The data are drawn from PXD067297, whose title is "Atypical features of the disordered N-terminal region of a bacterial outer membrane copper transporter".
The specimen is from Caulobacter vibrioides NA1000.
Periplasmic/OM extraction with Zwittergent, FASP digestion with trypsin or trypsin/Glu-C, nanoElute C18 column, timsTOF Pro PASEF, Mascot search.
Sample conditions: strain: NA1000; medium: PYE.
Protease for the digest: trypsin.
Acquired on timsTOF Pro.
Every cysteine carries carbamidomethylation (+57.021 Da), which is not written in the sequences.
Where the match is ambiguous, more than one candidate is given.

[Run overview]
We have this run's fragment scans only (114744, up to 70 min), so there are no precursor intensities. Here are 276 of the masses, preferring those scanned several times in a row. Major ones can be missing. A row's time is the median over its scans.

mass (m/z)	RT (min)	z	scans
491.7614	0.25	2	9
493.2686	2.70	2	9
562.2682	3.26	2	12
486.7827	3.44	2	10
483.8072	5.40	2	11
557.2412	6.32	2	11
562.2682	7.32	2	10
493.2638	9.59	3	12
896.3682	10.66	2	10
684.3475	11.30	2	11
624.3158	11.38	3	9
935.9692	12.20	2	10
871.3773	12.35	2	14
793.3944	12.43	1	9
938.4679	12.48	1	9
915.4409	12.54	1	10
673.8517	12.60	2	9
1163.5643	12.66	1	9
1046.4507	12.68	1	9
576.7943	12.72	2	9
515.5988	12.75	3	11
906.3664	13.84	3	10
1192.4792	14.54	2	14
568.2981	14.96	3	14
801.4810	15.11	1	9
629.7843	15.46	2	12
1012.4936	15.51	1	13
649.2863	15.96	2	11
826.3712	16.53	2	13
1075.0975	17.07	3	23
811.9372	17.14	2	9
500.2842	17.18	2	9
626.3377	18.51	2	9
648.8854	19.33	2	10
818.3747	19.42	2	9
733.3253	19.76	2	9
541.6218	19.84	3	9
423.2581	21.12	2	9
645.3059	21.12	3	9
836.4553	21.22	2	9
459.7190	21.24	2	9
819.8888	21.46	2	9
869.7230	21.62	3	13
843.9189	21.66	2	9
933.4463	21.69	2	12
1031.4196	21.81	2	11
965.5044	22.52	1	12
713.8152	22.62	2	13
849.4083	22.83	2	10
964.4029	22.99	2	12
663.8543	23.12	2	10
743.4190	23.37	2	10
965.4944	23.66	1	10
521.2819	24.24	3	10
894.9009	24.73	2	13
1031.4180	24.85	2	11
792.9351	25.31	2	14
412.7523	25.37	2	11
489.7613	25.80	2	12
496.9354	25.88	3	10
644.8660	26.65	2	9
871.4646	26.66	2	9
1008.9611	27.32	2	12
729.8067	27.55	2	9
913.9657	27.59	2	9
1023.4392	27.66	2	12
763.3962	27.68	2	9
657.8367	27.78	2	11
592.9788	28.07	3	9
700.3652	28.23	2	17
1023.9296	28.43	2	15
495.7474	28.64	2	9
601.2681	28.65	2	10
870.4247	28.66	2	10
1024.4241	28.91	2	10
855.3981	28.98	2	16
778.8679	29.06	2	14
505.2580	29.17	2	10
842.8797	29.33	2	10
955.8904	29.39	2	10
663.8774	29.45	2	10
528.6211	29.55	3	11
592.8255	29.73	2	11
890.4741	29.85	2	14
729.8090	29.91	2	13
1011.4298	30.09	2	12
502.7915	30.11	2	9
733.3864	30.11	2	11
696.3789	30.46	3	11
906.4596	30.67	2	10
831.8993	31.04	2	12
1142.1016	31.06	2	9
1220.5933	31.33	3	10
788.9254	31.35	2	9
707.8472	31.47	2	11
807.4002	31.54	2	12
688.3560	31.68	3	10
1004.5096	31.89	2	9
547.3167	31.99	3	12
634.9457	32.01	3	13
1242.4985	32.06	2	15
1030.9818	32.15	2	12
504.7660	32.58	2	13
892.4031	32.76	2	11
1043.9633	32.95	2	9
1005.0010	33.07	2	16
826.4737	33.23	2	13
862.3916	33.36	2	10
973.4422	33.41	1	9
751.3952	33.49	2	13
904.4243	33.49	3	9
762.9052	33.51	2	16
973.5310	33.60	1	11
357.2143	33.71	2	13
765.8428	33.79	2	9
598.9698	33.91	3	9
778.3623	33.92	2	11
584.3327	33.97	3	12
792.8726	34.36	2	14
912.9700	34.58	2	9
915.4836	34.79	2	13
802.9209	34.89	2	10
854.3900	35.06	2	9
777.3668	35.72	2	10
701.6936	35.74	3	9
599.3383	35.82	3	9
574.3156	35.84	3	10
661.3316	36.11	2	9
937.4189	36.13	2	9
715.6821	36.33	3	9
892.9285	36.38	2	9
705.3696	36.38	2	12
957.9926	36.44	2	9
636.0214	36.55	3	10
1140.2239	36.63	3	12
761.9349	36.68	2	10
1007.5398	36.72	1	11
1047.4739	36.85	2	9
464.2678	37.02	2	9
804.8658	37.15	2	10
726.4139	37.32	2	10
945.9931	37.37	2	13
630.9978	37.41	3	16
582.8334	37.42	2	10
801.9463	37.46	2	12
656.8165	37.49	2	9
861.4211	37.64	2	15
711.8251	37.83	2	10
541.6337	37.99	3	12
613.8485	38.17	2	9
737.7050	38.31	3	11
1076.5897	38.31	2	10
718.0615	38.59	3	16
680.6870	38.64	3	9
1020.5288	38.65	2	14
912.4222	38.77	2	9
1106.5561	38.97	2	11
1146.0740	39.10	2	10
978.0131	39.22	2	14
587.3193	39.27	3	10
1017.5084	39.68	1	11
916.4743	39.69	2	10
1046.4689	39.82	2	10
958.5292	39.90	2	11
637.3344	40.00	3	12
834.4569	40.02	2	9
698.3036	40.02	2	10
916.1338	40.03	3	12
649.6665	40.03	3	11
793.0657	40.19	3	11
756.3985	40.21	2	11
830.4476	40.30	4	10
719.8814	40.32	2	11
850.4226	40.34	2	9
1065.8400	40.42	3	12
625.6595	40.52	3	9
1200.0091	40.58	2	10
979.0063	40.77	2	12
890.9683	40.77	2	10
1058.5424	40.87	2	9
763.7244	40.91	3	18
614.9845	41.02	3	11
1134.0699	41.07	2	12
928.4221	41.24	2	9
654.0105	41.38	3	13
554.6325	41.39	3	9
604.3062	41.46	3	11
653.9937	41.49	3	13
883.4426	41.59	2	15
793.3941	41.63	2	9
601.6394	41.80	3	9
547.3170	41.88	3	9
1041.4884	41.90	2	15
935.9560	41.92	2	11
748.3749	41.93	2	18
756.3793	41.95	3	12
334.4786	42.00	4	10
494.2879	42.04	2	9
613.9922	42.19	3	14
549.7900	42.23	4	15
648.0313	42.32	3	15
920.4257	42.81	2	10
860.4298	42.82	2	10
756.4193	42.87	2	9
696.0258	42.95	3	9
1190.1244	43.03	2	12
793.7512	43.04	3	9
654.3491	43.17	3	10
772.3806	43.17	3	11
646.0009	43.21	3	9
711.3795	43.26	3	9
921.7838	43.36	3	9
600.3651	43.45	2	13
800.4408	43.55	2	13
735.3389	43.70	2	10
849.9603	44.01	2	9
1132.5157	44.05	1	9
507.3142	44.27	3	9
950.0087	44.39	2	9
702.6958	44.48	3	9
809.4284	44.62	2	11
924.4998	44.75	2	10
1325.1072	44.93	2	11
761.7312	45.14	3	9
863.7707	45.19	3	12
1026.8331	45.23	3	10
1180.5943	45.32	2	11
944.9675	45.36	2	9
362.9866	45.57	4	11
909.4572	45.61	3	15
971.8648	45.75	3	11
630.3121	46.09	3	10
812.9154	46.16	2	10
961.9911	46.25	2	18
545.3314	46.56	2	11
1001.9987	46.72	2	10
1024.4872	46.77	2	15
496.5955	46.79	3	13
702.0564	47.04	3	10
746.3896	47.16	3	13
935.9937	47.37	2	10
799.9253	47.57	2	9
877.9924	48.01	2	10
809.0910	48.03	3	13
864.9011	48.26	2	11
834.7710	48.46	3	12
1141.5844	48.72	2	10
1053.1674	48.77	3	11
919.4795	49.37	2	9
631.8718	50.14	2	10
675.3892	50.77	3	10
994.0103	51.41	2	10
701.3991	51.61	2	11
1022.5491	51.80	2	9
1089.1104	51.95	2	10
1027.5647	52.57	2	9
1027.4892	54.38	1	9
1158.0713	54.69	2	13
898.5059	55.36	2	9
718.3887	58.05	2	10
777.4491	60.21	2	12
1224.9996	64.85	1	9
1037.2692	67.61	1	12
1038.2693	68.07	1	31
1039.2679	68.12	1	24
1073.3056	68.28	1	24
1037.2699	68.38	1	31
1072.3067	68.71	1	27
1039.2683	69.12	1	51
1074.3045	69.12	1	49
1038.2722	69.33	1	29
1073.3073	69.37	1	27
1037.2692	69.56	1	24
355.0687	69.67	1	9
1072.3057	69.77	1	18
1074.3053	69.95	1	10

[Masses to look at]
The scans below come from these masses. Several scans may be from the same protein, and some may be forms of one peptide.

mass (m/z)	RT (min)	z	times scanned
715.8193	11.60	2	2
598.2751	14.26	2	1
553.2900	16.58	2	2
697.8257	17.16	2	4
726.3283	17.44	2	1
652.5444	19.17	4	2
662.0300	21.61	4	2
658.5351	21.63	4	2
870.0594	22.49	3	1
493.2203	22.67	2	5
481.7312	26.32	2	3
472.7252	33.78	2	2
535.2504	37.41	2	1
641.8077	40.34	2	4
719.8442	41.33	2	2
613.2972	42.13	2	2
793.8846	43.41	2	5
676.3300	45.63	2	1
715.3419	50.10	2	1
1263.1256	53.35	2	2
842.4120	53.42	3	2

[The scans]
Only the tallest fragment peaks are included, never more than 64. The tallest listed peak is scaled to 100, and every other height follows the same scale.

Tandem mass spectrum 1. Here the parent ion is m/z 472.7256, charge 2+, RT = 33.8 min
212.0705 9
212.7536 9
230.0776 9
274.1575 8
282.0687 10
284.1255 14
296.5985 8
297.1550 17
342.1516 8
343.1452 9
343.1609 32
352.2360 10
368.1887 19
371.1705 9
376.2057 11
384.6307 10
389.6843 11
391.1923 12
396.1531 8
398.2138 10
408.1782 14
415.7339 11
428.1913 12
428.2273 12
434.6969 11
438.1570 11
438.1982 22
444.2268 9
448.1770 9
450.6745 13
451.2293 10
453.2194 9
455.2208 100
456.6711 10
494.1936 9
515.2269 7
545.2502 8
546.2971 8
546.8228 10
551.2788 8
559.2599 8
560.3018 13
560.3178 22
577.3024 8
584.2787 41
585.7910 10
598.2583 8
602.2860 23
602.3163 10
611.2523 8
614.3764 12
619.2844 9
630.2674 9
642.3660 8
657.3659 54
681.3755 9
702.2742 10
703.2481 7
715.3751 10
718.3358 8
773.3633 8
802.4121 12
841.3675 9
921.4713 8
Matches:
#1 NDIFN[Ammonia-loss]GPGK 0.30
From: TonB-dependent receptor (CCNA_00210, A0A0H3C4Q2), if the peptide is right
Fragment matches: 455.22 = y5; 602.29 = y6; 715.38 = y7; 230.08 = b2; 343.16 = b3; 438.20 = y5-NH3; 212.07 = b2-H2O

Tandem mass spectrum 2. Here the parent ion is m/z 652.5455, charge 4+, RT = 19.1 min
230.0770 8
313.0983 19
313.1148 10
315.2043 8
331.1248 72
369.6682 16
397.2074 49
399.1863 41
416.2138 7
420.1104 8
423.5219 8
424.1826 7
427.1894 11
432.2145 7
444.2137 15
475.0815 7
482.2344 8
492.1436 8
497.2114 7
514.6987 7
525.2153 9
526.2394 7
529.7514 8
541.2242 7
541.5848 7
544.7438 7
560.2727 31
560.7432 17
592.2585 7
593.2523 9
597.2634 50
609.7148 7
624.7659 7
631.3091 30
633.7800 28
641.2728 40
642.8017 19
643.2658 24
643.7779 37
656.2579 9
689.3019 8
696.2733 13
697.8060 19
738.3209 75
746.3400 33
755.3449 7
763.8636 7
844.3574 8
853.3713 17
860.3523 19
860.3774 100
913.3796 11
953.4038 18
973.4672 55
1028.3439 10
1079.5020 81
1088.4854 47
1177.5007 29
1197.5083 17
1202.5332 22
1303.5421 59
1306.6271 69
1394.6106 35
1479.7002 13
Matches:
#1 EDTCARPTPGAGAQIETNPGNCYK 0.60
From: TonB-dependent receptor (CCNA_00210, A0A0H3C4Q2), if the peptide is right
Fragment matches: 641.27 = y5; 738.32 = y6; 369.67 = y6++; 953.40 = y8; 1394.61 = y12; 689.30 = y12-NH3++; 913.38 = b8-H2O; 633.78 = b13-H2O++; 697.81 = b14-H2O++

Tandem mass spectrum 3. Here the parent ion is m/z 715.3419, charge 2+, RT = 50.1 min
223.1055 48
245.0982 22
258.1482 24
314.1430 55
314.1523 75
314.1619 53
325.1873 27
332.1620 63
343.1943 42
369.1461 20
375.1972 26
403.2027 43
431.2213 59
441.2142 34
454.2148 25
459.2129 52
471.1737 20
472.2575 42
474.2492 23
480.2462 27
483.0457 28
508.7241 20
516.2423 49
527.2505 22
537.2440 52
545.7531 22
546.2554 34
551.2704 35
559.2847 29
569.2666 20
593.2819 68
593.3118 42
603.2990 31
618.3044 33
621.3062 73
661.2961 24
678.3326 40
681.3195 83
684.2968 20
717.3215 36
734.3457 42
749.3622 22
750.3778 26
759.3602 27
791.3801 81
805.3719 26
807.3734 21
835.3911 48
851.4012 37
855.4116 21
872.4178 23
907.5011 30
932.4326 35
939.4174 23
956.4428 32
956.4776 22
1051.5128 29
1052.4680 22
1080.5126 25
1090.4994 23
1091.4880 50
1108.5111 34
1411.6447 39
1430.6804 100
Matches:
#1 MSLAAFQSNTGVGF 0.99
From: TonB-dependent receptor (CCNA_00210, A0A0H3C4Q2)
Fragment matches: 223.11 = y2; 480.25 = y5; 681.32 = y7; 956.44 = y9; 332.16 = b3; 403.20 = b4; 621.31 = b6; 749.36 = b7; 1108.51 = b11; 791.38 = y8-H2O; 939.42 = y9-NH3; 1080.51 = y11-H2O; 314.15 = b3-H2O; 603.30 = b6-H2O; 932.43 = b9-H2O; 1090.50 = b11-H2O; 1091.49 = b11-NH3; 593.31 = a6; 343.19 = internal-SLAA

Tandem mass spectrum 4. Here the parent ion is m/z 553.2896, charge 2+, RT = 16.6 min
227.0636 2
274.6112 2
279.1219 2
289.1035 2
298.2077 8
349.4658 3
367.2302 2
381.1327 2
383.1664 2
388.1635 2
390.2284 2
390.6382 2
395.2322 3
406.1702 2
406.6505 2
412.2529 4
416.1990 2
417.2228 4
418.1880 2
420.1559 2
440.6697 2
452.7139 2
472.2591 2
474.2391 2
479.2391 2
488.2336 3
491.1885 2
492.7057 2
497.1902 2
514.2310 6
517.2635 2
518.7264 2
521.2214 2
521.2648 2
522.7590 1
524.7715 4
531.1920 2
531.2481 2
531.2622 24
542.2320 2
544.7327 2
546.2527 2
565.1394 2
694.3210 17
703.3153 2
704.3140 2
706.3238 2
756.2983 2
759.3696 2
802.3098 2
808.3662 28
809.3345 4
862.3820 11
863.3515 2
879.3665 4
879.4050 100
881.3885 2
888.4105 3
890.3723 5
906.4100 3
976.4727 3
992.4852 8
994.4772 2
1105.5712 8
Matches:
#1 LIANYNQNR 0.99
From: TonB-dependent receptor (CCNA_00210, A0A0H3C4Q2)
Fragment matches: 417.22 = y3; 531.26 = y4; 694.32 = y5; 808.37 = y6; 879.41 = y7; 992.49 = y8; 298.21 = b3; 412.25 = b4; 514.23 = y4-NH3; 862.38 = y7-NH3; 488.23 = y8-NH3++; 395.23 = b4-NH3; 1105.57 = precursor; 406.17 = internal-YNQ

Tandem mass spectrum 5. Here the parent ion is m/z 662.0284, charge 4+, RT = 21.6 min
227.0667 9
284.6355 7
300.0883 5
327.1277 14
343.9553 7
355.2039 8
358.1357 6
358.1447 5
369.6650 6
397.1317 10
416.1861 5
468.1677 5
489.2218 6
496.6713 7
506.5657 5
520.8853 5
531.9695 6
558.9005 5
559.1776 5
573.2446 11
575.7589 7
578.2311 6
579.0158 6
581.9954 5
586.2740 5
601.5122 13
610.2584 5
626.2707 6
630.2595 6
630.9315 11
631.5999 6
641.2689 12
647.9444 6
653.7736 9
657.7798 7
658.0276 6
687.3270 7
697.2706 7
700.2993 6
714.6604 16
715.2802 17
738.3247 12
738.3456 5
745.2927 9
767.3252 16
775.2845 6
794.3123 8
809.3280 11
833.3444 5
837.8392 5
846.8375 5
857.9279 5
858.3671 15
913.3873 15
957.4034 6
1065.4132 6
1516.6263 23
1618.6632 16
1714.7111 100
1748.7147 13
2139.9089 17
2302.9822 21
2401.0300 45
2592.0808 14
Matches:
#1 EDTCARPTPGAGAQIETNPGNCYK plus a calcium ion in place of two protons (+37.947 Da), site not determined 0.40
From: TonB-dependent receptor (CCNA_00210, A0A0H3C4Q2), if the peptide is right
Fragment matches: 641.27 = y5; 738.32 = y6; 369.67 = y6++; 745.29 = y13++; 809.33 = y15++; 1714.71 = y16; 767.33 = y21+++; 2401.03 = y22; 846.84 = b16++; 227.07 = b2-H2O; 559.18 = b5-H2O; 715.28 = b6-H2O; 358.14 = b6-H2O++; 913.39 = b8-H2O; 837.84 = b16-H2O++; 657.78 = precursor-NH3++++; 489.22 = internal-TCAR; 658.03 = precursor-NH3++++ iso1

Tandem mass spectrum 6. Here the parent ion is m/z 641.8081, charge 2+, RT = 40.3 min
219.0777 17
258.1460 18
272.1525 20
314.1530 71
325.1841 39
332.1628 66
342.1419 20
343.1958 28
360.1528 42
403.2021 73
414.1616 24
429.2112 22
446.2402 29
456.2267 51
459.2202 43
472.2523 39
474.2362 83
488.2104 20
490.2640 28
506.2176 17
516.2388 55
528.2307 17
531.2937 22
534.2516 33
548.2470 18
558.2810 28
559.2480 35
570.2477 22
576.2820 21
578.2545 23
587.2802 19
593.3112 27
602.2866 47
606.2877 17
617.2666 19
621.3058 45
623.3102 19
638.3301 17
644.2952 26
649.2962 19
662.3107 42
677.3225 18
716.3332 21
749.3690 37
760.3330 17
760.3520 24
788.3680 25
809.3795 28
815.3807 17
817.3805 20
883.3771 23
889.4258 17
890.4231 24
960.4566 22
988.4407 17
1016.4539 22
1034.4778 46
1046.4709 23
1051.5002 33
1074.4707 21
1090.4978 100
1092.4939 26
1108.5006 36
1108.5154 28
Against scan 3, this peptide measures about 147.07 Da lighter. Shared peaks include that scan's b3, b4, b6, b7 and b11. Shifted by that mass: scan 3's y7 to 534.25 (y6 here), y9 to 809.38 (y8 here).
Matches:
#1 MSLAAFQSNTGVG 0.99
From: TonB-dependent receptor (CCNA_00210, A0A0H3C4Q2)
Fragment matches: 534.25 = y6; 662.31 = y7; 809.38 = y8; 219.08 = b2; 332.16 = b3; 403.20 = b4; 474.24 = b5; 621.31 = b6; 749.37 = b7; 1051.50 = b10; 1108.52 = b11; 429.21 = y5-H2O; 516.24 = y6-H2O; 644.30 = y7-H2O; 314.15 = b3-H2O; 456.23 = b5-H2O; 1034.48 = b10-NH3; 1090.50 = b11-H2O; 446.24 = a5; 593.31 = a6; 258.15 = internal-TGV; 343.20 = internal-SLAA; 360.15 = internal-SNTG

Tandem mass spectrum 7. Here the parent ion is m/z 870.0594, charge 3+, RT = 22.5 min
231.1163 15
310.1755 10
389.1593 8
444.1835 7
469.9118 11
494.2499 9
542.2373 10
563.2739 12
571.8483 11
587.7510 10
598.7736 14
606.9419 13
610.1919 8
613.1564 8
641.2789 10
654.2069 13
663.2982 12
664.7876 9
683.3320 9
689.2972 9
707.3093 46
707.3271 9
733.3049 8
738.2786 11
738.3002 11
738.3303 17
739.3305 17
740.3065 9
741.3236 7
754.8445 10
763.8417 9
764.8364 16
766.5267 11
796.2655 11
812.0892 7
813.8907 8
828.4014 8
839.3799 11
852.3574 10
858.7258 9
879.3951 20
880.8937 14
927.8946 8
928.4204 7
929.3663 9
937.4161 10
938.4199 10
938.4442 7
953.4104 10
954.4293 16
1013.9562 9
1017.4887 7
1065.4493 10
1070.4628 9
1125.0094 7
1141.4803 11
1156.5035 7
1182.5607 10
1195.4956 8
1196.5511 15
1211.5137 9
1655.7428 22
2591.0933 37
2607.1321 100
Matches:
#1 EDTCARPTPGAGAQ[Deamidated]IETNPGNCYK 0.80
#2 EDTCARPTPGAGAQIETNPGNCYK selected as M+1 0.05
The extra dalton could be deamidation or an isotope peak.
From: TonB-dependent receptor (CCNA_00210, A0A0H3C4Q2)
Fragment matches under the best match: 310.18 = y2; 641.28 = y5; 738.33 = y6; 852.36 = y7; 953.41 = y8; 839.38 = y16++; 938.42 = y18++; 1182.56 = y22++; 733.30 = b6; 1156.50 = b11; 707.31 = b14++; 763.84 = b15++; 1655.74 = b16; 1065.45 = y9-NH3; 689.30 = y12-H2O++; 880.89 = y17-H2O++; 1195.50 = b12-H2O; 754.84 = b15-H2O++; 1141.48 = b22-NH3++

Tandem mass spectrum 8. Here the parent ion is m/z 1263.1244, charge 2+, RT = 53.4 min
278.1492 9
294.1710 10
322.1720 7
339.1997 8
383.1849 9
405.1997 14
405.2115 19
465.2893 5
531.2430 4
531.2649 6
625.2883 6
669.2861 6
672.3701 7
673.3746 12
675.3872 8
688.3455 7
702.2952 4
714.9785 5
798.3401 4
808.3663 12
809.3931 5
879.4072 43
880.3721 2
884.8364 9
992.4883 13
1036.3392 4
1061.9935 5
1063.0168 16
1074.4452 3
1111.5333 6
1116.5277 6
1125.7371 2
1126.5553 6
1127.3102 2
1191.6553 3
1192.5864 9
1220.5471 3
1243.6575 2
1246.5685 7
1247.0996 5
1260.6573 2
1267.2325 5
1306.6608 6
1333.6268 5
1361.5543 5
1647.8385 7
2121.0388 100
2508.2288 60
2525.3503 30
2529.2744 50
Compared with scan 4, the neutral mass is about 1419.67 Da heavier. The peaks in common include scan 4's y4, y6, y7 and y8.
Matches:
#1 IYQPIGDNGDFISLIANYNQNR 0.90
From: TonB-dependent receptor (CCNA_00210, A0A0H3C4Q2)
Fragment matches: 531.26 = y4; 808.37 = y6; 879.41 = y7; 992.49 = y8; 1192.59 = y10; 2121.04 = y19; 405.21 = b3; 672.37 = b6; 1220.55 = b11; 1333.63 = b12; 1116.53 = y20-NH3++; 339.20 = internal-QPI

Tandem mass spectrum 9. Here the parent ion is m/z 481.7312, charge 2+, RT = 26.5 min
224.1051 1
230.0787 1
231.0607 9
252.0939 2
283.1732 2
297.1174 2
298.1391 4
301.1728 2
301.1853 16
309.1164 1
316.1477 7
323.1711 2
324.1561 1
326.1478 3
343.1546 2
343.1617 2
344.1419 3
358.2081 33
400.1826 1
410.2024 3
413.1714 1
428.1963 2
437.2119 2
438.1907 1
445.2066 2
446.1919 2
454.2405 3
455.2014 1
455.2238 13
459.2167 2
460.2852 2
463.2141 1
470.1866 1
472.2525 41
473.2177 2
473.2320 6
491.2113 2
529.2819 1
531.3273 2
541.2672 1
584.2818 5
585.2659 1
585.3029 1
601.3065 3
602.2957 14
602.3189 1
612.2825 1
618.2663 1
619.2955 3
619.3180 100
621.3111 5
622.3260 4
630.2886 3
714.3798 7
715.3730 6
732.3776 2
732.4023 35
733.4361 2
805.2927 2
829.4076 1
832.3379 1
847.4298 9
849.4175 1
Matches:
#1 N[Deamidated]DIFNGPGK 0.99
From: TonB-dependent receptor (CCNA_00210, A0A0H3C4Q2)
Fragment matches: 301.19 = y3; 358.21 = y4; 472.25 = y5; 619.32 = y6; 732.40 = y7; 847.43 = y8; 231.06 = b2; 344.14 = b3; 491.21 = b4; 283.17 = y3-H2O; 455.22 = y5-NH3; 602.30 = y6-NH3; 715.37 = y7-NH3; 316.15 = a3; 463.21 = a4; 473.22 = precursor-NH3++; 326.15 = internal-NGPG

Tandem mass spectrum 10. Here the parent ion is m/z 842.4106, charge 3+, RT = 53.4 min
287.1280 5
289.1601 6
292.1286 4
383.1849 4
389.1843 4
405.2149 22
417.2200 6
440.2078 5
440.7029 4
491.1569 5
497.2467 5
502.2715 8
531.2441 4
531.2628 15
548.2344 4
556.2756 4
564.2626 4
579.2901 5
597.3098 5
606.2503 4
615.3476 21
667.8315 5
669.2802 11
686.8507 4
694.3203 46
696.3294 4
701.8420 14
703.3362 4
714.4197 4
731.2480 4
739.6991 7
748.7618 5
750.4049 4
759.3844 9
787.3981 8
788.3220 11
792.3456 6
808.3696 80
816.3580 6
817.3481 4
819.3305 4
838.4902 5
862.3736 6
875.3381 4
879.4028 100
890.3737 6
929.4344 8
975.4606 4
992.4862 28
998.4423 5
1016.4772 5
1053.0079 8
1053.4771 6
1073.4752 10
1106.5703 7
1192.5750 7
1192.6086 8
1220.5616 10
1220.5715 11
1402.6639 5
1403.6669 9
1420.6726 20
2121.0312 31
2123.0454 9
Same neutral mass as scan 8, in a different charge state and at about the same time. The peaks in common include that scan's b3, b11, y4, y6, y7, y8, y10 and y19.
Matches:
#1 IYQPIGDNGDFISLIANYNQNR 0.90
From: TonB-dependent receptor (CCNA_00210, A0A0H3C4Q2)
Fragment matches: 289.16 = y2; 417.22 = y3; 531.26 = y4; 694.32 = y5; 808.37 = y6; 879.40 = y7; 440.21 = y7++; 992.49 = y8; 1192.61 = y10; 2121.03 = y19; 405.21 = b3; 502.27 = b4; 615.35 = b5; 787.40 = b7; 1073.48 = b10; 1220.56 = b11; 1420.67 = b13; 862.37 = y7-NH3; 975.46 = y8-NH3; 1402.66 = b13-H2O; 1403.67 = b13-NH3; 292.13 = internal-YQ; 389.18 = internal-YQP

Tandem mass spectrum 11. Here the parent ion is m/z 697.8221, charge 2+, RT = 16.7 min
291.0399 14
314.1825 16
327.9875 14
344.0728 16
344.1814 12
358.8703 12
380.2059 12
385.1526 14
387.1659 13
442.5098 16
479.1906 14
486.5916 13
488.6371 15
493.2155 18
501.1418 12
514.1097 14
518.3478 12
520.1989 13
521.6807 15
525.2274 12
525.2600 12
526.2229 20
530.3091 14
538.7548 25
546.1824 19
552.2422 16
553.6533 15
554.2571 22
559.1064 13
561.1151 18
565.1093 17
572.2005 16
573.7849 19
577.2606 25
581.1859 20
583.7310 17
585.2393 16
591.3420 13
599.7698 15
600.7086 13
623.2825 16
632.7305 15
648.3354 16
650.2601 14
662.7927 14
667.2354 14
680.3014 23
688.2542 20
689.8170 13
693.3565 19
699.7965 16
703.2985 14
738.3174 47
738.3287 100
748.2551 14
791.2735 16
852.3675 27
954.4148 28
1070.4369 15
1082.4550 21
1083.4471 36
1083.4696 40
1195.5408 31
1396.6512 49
Matches:
#1 AQIETNPGNCYK 0.80
From: TonB-dependent receptor (CCNA_00210, A0A0H3C4Q2), if the peptide is right
Fragment matches: 738.33 = y6; 852.37 = y7; 1082.46 = y9; 1195.54 = y10; 525.26 = b5-H2O

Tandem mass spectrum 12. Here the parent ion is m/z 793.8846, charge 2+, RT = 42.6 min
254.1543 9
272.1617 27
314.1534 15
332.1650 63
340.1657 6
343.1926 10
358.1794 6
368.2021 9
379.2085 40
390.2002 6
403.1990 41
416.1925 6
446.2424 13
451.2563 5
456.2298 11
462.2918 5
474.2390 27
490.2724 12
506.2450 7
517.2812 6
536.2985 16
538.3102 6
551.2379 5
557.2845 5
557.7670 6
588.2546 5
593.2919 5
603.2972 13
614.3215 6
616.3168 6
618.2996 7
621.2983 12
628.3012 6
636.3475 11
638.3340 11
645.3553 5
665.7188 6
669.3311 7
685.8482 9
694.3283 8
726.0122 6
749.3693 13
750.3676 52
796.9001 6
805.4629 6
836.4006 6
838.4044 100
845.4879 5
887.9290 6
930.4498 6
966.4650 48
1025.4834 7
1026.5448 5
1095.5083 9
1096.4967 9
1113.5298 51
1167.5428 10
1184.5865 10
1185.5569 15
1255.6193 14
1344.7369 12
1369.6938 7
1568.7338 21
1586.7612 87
Against scan 3, this peptide measures about 157.09 Da heavier. The peaks in common include that scan's b3, b4, b6 and b7. Moved by the same mass: that scan's y7 to 838.40 (y8 here), y9 to 1113.53 (y10 here).
Matches:
#1 MSLAAFQSN[Deamidated]TGVGFR 0.98
From: TonB-dependent receptor (CCNA_00210, A0A0H3C4Q2)
Fragment matches: 379.21 = y3; 636.35 = y6; 838.40 = y8; 966.47 = y9; 1113.53 = y10; 1184.59 = y11; 1255.62 = y12; 628.30 = y12++; 332.17 = b3; 403.20 = b4; 474.24 = b5; 621.30 = b6; 749.37 = b7; 836.40 = b8; 1095.51 = y10-H2O; 1096.50 = y10-NH3; 1167.54 = y11-NH3; 314.15 = b3-H2O; 456.23 = b5-H2O; 603.30 = b6-H2O; 446.24 = a5; 1586.76 = precursor; 272.16 = internal-SLA

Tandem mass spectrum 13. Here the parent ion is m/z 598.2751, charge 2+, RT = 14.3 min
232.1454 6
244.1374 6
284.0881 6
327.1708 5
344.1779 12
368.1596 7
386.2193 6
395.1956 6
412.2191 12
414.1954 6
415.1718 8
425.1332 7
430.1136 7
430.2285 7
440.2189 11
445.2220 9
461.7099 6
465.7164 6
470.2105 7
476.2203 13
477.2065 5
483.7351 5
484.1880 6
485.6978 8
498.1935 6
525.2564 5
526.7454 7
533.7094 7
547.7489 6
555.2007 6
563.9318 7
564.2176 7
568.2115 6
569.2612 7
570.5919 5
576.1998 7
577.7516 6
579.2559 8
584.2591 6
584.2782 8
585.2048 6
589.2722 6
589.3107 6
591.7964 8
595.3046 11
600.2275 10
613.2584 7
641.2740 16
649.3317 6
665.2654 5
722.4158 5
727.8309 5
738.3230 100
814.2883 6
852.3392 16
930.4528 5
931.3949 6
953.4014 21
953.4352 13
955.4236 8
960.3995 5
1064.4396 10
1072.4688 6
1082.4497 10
Matches:
#1 IETNPGNCYK 0.99
From: TonB-dependent receptor (CCNA_00210, A0A0H3C4Q2)
Fragment matches: 470.21 = y3; 584.26 = y4; 641.27 = y5; 738.32 = y6; 953.40 = y8; 477.21 = y8++; 1082.45 = y9; 344.18 = b3; 1064.44 = y9-H2O; 440.22 = b4-H2O; 589.27 = precursor-H2O++

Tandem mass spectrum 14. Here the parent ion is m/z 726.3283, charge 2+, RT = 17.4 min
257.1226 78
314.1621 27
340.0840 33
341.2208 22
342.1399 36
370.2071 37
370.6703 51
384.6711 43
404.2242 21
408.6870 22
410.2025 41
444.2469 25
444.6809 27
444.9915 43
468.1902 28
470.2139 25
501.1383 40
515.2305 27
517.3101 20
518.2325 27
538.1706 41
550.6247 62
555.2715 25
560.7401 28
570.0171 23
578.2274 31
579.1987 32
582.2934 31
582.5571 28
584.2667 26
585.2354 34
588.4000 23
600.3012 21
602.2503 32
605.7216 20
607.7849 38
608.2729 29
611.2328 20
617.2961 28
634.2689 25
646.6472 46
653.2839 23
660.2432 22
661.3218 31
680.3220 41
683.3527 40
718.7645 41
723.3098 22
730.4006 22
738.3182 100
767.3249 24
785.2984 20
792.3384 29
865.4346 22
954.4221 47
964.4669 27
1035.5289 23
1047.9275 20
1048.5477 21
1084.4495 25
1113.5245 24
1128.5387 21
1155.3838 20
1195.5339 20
Matches:
#1 GAQIETNPGNCYK 0.65
From: TonB-dependent receptor (CCNA_00210, A0A0H3C4Q2), if the peptide is right
Fragment matches: 738.32 = y6; 1195.53 = y10; 257.12 = b3; 370.21 = b4; 600.30 = b6; 582.29 = b6-H2O

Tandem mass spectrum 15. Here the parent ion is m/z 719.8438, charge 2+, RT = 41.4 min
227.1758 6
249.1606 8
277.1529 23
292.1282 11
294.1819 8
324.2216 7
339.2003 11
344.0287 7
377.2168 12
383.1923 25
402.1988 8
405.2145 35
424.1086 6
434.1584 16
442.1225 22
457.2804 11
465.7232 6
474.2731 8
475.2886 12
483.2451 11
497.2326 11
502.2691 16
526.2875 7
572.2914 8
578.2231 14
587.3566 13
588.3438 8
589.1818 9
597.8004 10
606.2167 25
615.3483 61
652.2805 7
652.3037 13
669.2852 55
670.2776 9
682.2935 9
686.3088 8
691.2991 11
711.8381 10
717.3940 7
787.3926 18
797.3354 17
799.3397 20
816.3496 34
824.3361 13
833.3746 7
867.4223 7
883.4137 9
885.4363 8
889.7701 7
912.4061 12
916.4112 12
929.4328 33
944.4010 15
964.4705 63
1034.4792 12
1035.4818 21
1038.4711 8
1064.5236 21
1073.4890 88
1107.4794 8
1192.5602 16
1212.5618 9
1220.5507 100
Compared with scan 10, the neutral mass is about 1086.54 Da lighter. The peaks in common include scan 10's b3, b4, b5, b7, b10 and b11. Shifted by that mass: scan 10's y19 to 1034.48 (y10 here).
Matches:
#1 IYQPIGDNGDFIS 0.99
From: TonB-dependent receptor (CCNA_00210, A0A0H3C4Q2)
Fragment matches: 652.30 = y6; 824.34 = y8; 1034.48 = y10; 277.15 = b2; 405.21 = b3; 502.27 = b4; 615.35 = b5; 787.39 = b7; 1073.49 = b10; 1220.55 = b11; 883.41 = b8-H2O; 249.16 = a2; 377.22 = a3; 474.27 = a4; 587.36 = a5; 1192.56 = a11; 339.20 = internal-QPI; 383.19 = internal-PIGD; 497.23 = internal-PIGDN

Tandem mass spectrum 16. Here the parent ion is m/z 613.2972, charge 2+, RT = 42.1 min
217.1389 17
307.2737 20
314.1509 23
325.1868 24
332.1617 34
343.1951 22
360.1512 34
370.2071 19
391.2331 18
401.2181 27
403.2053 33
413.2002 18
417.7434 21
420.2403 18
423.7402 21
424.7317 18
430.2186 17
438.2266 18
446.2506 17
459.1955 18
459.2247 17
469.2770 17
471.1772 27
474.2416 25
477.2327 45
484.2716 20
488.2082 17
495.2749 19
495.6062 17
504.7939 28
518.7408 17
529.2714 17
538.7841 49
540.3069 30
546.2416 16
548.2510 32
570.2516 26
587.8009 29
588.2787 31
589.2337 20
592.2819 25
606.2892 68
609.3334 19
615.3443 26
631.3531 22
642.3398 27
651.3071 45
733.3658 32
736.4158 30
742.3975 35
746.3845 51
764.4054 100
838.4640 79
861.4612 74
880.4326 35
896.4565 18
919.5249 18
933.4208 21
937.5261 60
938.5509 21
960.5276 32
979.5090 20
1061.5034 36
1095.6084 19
Relative to scan 6, this peptide measures about 57.02 Da lighter. The peaks in common include scan 6's b3, b4 and b5. Shifted by that mass: that scan's y6 to 477.23 (y5 here).
Matches:
#1 MSLAAFQSNTGV 0.70
From: TonB-dependent receptor (CCNA_00210, A0A0H3C4Q2), if the peptide is right
Fragment matches: 477.23 = y5; 332.16 = b3; 403.21 = b4; 474.24 = b5; 459.22 = y5-H2O; 314.15 = b3-H2O; 933.42 = b9-NH3

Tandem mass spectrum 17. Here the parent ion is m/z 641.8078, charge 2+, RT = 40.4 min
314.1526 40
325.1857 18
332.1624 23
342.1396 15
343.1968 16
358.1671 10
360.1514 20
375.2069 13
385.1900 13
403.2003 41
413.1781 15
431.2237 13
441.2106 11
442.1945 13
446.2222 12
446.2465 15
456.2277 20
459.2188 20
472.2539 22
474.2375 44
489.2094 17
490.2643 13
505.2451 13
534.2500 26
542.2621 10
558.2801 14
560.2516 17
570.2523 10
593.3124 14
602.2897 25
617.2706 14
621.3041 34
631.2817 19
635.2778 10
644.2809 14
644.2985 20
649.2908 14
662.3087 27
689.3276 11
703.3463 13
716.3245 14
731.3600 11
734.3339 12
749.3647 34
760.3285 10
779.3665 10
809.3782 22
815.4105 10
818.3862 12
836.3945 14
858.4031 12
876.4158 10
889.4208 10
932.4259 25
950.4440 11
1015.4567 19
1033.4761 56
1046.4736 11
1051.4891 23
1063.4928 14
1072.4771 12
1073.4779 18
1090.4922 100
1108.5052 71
Same precursor as scan 6 and at about the same time. Recurring here: that scan's b5, b6, b7, b10, b11, y6, y7 and y8.
Matches:
#1 MSLAAFQSNTGVG 0.99
From: TonB-dependent receptor (CCNA_00210, A0A0H3C4Q2)
Fragment matches: 534.25 = y6; 662.31 = y7; 809.38 = y8; 332.16 = b3; 403.20 = b4; 474.24 = b5; 621.30 = b6; 749.36 = b7; 836.39 = b8; 950.44 = b9; 1051.49 = b10; 1108.51 = b11; 644.30 = y7-H2O; 314.15 = b3-H2O; 385.19 = b4-H2O; 456.23 = b5-H2O; 731.36 = b7-H2O; 818.39 = b8-H2O; 932.43 = b9-H2O; 1033.48 = b10-H2O; 1090.49 = b11-H2O; 375.21 = a4; 593.31 = a6; 343.20 = internal-SLAA; 360.15 = internal-SNTG

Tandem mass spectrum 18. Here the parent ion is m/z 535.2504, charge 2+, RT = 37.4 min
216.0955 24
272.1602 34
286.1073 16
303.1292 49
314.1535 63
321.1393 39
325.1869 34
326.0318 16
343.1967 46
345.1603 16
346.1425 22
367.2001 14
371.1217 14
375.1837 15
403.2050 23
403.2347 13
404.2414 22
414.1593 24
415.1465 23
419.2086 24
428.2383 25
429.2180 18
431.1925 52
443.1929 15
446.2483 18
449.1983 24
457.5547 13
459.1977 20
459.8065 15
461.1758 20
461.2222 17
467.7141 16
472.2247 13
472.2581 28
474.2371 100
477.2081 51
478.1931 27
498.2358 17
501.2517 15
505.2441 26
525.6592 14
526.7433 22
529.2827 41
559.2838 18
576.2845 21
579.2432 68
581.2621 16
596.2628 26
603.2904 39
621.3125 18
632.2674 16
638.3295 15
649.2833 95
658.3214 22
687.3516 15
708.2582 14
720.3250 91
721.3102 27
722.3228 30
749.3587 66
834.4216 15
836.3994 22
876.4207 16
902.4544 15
Relative to scan 17, the neutral mass is about 213.11 Da lighter. The peaks in common include scan 17's b4, b5, b6, b7 and b8. Shifted by that mass: that scan's y6 to 321.14 (y3 here), y7 to 449.20 (y4 here), y8 to 596.26 (y5 here).
Matches:
#1 MSLAAFQSNT 0.98
From: TonB-dependent receptor (CCNA_00210, A0A0H3C4Q2)
Fragment matches: 321.14 = y3; 449.20 = y4; 596.26 = y5; 403.21 = b4; 474.24 = b5; 621.31 = b6; 749.36 = b7; 836.40 = b8; 216.10 = y2-H2O; 303.13 = y3-H2O; 431.19 = y4-H2O; 579.24 = y5-NH3; 649.28 = y6-H2O; 720.33 = y7-H2O; 721.31 = y7-NH3; 314.15 = b3-H2O; 603.29 = b6-H2O; 526.74 = precursor-NH3++; 272.16 = internal-SLA; 343.20 = internal-SLAA; 403.23 = internal-LAAF; 477.21 = internal-FQSN

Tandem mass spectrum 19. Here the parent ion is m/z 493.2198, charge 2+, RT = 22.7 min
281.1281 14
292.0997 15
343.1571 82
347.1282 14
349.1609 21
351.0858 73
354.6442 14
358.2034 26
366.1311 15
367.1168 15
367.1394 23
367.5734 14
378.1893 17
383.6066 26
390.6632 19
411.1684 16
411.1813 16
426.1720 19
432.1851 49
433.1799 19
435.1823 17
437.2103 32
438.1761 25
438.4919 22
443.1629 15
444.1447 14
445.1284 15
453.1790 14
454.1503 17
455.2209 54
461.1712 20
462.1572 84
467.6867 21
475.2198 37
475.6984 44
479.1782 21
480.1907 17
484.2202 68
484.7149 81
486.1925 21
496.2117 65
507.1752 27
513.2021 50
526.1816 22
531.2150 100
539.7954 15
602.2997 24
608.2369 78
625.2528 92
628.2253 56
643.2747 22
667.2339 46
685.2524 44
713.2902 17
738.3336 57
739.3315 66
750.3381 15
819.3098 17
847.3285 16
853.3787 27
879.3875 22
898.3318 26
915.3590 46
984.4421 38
Matches: not identified

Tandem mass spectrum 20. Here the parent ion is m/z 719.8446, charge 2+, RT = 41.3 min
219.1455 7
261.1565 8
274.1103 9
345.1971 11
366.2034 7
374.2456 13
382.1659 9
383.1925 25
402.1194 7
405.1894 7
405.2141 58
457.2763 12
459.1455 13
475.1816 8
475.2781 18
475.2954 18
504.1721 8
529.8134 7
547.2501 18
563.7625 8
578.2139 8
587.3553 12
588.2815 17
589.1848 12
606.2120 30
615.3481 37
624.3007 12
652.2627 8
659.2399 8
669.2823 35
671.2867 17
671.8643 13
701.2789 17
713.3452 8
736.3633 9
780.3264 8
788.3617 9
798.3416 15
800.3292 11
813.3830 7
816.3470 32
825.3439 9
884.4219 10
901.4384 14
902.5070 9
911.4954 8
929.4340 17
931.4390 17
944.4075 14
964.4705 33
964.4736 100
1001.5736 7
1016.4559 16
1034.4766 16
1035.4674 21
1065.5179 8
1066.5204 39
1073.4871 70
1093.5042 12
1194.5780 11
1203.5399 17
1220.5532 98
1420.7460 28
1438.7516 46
The same precursor as scan 15 and at about the same time. Shared peaks include that scan's b3, b5, b10, b11 and y10.
Matches:
#1 IYQPIGDNGDFIS 0.70
From: TonB-dependent receptor (CCNA_00210, A0A0H3C4Q2), if the peptide is right
Fragment matches: 366.20 = y3; 1034.48 = y10; 405.21 = b3; 615.35 = b5; 901.44 = b8; 1073.49 = b10; 1220.55 = b11; 587.36 = a5; 383.19 = internal-PIGD

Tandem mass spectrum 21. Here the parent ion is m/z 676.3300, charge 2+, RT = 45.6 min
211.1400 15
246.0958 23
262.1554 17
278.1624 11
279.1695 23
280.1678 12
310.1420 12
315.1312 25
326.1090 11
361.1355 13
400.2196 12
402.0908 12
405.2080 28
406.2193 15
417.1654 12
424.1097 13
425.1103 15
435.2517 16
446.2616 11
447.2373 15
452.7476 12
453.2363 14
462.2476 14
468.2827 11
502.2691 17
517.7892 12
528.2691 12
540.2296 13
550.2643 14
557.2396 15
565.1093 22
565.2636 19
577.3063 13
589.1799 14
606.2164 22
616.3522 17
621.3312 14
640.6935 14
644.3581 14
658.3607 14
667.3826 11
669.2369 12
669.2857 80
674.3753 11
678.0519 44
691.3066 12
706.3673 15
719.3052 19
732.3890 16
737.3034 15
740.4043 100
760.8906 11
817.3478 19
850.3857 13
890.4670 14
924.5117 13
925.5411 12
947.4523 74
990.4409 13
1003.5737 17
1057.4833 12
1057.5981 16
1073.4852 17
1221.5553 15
Compared with scan 15, this peptide measures about 87.03 Da lighter. Shared peaks include that scan's b3, b4 and b10. Moved by the same mass: scan 15's y6 to 565.26 (y5 here), y8 to 737.30 (y7 here), y10 to 947.45 (y9 here).
Matches:
#1 IYQPIGDNGDFI 0.70
From: TonB-dependent receptor (CCNA_00210, A0A0H3C4Q2), if the peptide is right
Fragment matches: 279.17 = y2; 565.26 = y5; 737.30 = y7; 850.39 = y8; 947.45 = y9; 405.21 = b3; 502.27 = b4; 1073.49 = b10; 719.31 = y7-H2O; 1057.48 = y10-H2O; 1221.56 = y11-NH3

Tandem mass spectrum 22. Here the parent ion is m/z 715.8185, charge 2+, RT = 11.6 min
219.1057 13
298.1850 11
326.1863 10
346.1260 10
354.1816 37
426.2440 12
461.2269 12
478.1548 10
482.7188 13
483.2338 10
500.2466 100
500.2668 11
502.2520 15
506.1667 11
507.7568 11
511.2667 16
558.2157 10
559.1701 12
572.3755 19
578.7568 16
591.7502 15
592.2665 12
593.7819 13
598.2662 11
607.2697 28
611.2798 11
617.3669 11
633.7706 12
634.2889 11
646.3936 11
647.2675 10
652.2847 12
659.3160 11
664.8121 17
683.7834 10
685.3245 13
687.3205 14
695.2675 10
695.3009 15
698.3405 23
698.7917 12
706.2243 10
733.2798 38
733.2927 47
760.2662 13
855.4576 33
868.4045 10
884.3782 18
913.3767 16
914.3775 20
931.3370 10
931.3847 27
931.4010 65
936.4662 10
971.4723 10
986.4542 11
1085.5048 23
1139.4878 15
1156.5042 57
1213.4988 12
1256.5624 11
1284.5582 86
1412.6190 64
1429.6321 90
Matches:
#1 EDTCARPTPGAGAQ 0.99
From: TonB-dependent receptor (CCNA_00210, A0A0H3C4Q2)
Fragment matches: 500.25 = y6; 698.34 = y8; 1085.50 = y11; 593.78 = y12++; 346.13 = b3; 733.29 = b6; 931.40 = b8; 1156.50 = b11; 578.76 = b11++; 607.27 = b12++; 1284.56 = b13; 913.38 = b8-H2O; 914.38 = b8-NH3; 1139.49 = b11-NH3; 598.27 = b12-H2O++; 633.77 = b13-H2O++; 1256.56 = a13; 426.24 = internal-ARPT

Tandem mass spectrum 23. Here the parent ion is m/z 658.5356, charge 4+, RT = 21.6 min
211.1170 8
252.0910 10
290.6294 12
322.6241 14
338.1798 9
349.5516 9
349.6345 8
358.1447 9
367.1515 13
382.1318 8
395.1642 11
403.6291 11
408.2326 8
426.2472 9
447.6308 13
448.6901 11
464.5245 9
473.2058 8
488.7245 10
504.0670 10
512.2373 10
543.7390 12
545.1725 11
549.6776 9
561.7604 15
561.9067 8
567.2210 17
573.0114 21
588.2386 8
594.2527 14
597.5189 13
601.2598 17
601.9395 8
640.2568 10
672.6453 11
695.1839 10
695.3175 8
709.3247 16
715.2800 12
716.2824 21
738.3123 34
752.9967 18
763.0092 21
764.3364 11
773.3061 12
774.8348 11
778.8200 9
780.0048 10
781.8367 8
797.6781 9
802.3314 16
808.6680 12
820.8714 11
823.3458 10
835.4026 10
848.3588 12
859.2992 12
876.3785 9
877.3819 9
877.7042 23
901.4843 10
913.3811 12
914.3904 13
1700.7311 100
Matches:
#1 EDTCARPTPGAGAQIETNPGNCYK plus an aluminium ion in place of three protons (+23.958 Da), site not determined 0.40
From: TonB-dependent receptor (CCNA_00210, A0A0H3C4Q2), if the peptide is right
Fragment matches: 738.31 = y6; 802.33 = y15++; 1700.73 = y16; 709.32 = y20+++; 597.52 = y22++++; 367.15 = b6++; 567.22 = y4-NH3; 601.26 = y10-H2O++; 715.28 = b6-H2O; 358.14 = b6-H2O++; 913.38 = b8-H2O; 877.70 = precursor+++; 426.25 = internal-ARPT; 914.39 = b8-H2O iso1

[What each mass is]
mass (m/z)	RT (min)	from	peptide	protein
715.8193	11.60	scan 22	EDTCARPTPGAGAQ	TonB-dependent receptor (A0A0H3C4Q2)
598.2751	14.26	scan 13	IETNPGNCYK	TonB-dependent receptor (A0A0H3C4Q2)
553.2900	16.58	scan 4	LIANYNQNR	TonB-dependent receptor (A0A0H3C4Q2)
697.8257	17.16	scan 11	AQIETNPGNCYK (uncertain)	TonB-dependent receptor (A0A0H3C4Q2), if the peptide is right
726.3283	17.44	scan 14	GAQIETNPGNCYK (uncertain)	TonB-dependent receptor (A0A0H3C4Q2), if the peptide is right
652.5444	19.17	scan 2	EDTCARPTPGAGAQIETNPGNCYK (uncertain)	TonB-dependent receptor (A0A0H3C4Q2), if the peptide is right
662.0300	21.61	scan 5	EDTCARPTPGAGAQIETNPGNCYK + a calcium ion in place of two protons (+37.947 Da) (site open) (only a guess)	TonB-dependent receptor (A0A0H3C4Q2), if the peptide is right
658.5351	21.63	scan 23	EDTCARPTPGAGAQIETNPGNCYK and an aluminium ion in place of three protons (+23.958 Da), position not fixed by the fragments (only a guess)	TonB-dependent receptor (A0A0H3C4Q2), if the peptide is right
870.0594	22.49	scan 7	EDTCARPTPGAGAQ[Deamidated]IETNPGNCYK (uncertain)	TonB-dependent receptor (A0A0H3C4Q2)
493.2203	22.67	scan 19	unassigned	-
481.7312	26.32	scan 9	N[Deamidated]DIFNGPGK	TonB-dependent receptor (A0A0H3C4Q2)
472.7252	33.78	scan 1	NDIFN[Ammonia-loss]GPGK (only a guess)	TonB-dependent receptor (A0A0H3C4Q2), if the peptide is right
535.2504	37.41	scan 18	MSLAAFQSNT	TonB-dependent receptor (A0A0H3C4Q2)
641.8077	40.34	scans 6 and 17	MSLAAFQSNTGVG	TonB-dependent receptor (A0A0H3C4Q2)
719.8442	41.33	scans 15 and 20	IYQPIGDNGDFIS	TonB-dependent receptor (A0A0H3C4Q2)
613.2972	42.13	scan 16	MSLAAFQSNTGV (uncertain)	TonB-dependent receptor (A0A0H3C4Q2), if the peptide is right
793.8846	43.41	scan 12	MSLAAFQSN[Deamidated]TGVGFR	TonB-dependent receptor (A0A0H3C4Q2)
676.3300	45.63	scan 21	IYQPIGDNGDFI (uncertain)	TonB-dependent receptor (A0A0H3C4Q2), if the peptide is right
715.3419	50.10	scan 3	MSLAAFQSNTGVGF	TonB-dependent receptor (A0A0H3C4Q2)
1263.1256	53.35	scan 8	IYQPIGDNGDFISLIANYNQNR	TonB-dependent receptor (A0A0H3C4Q2)
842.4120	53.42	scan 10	IYQPIGDNGDFISLIANYNQNR	TonB-dependent receptor (A0A0H3C4Q2)

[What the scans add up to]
- Scans 3, 4, 6, 7, 8, 9, 10, 12, 13, 15, 17, 18 and 22: 11 peptides of TonB-dependent receptor (CCNA_00210, A0A0H3C4Q2). These scans cover residues 215-223, 233-254 and 261-299 of its 803 residues. Scans 1, 2, 5, 11, 14, 16, 20, 21 and 23 may belong here too.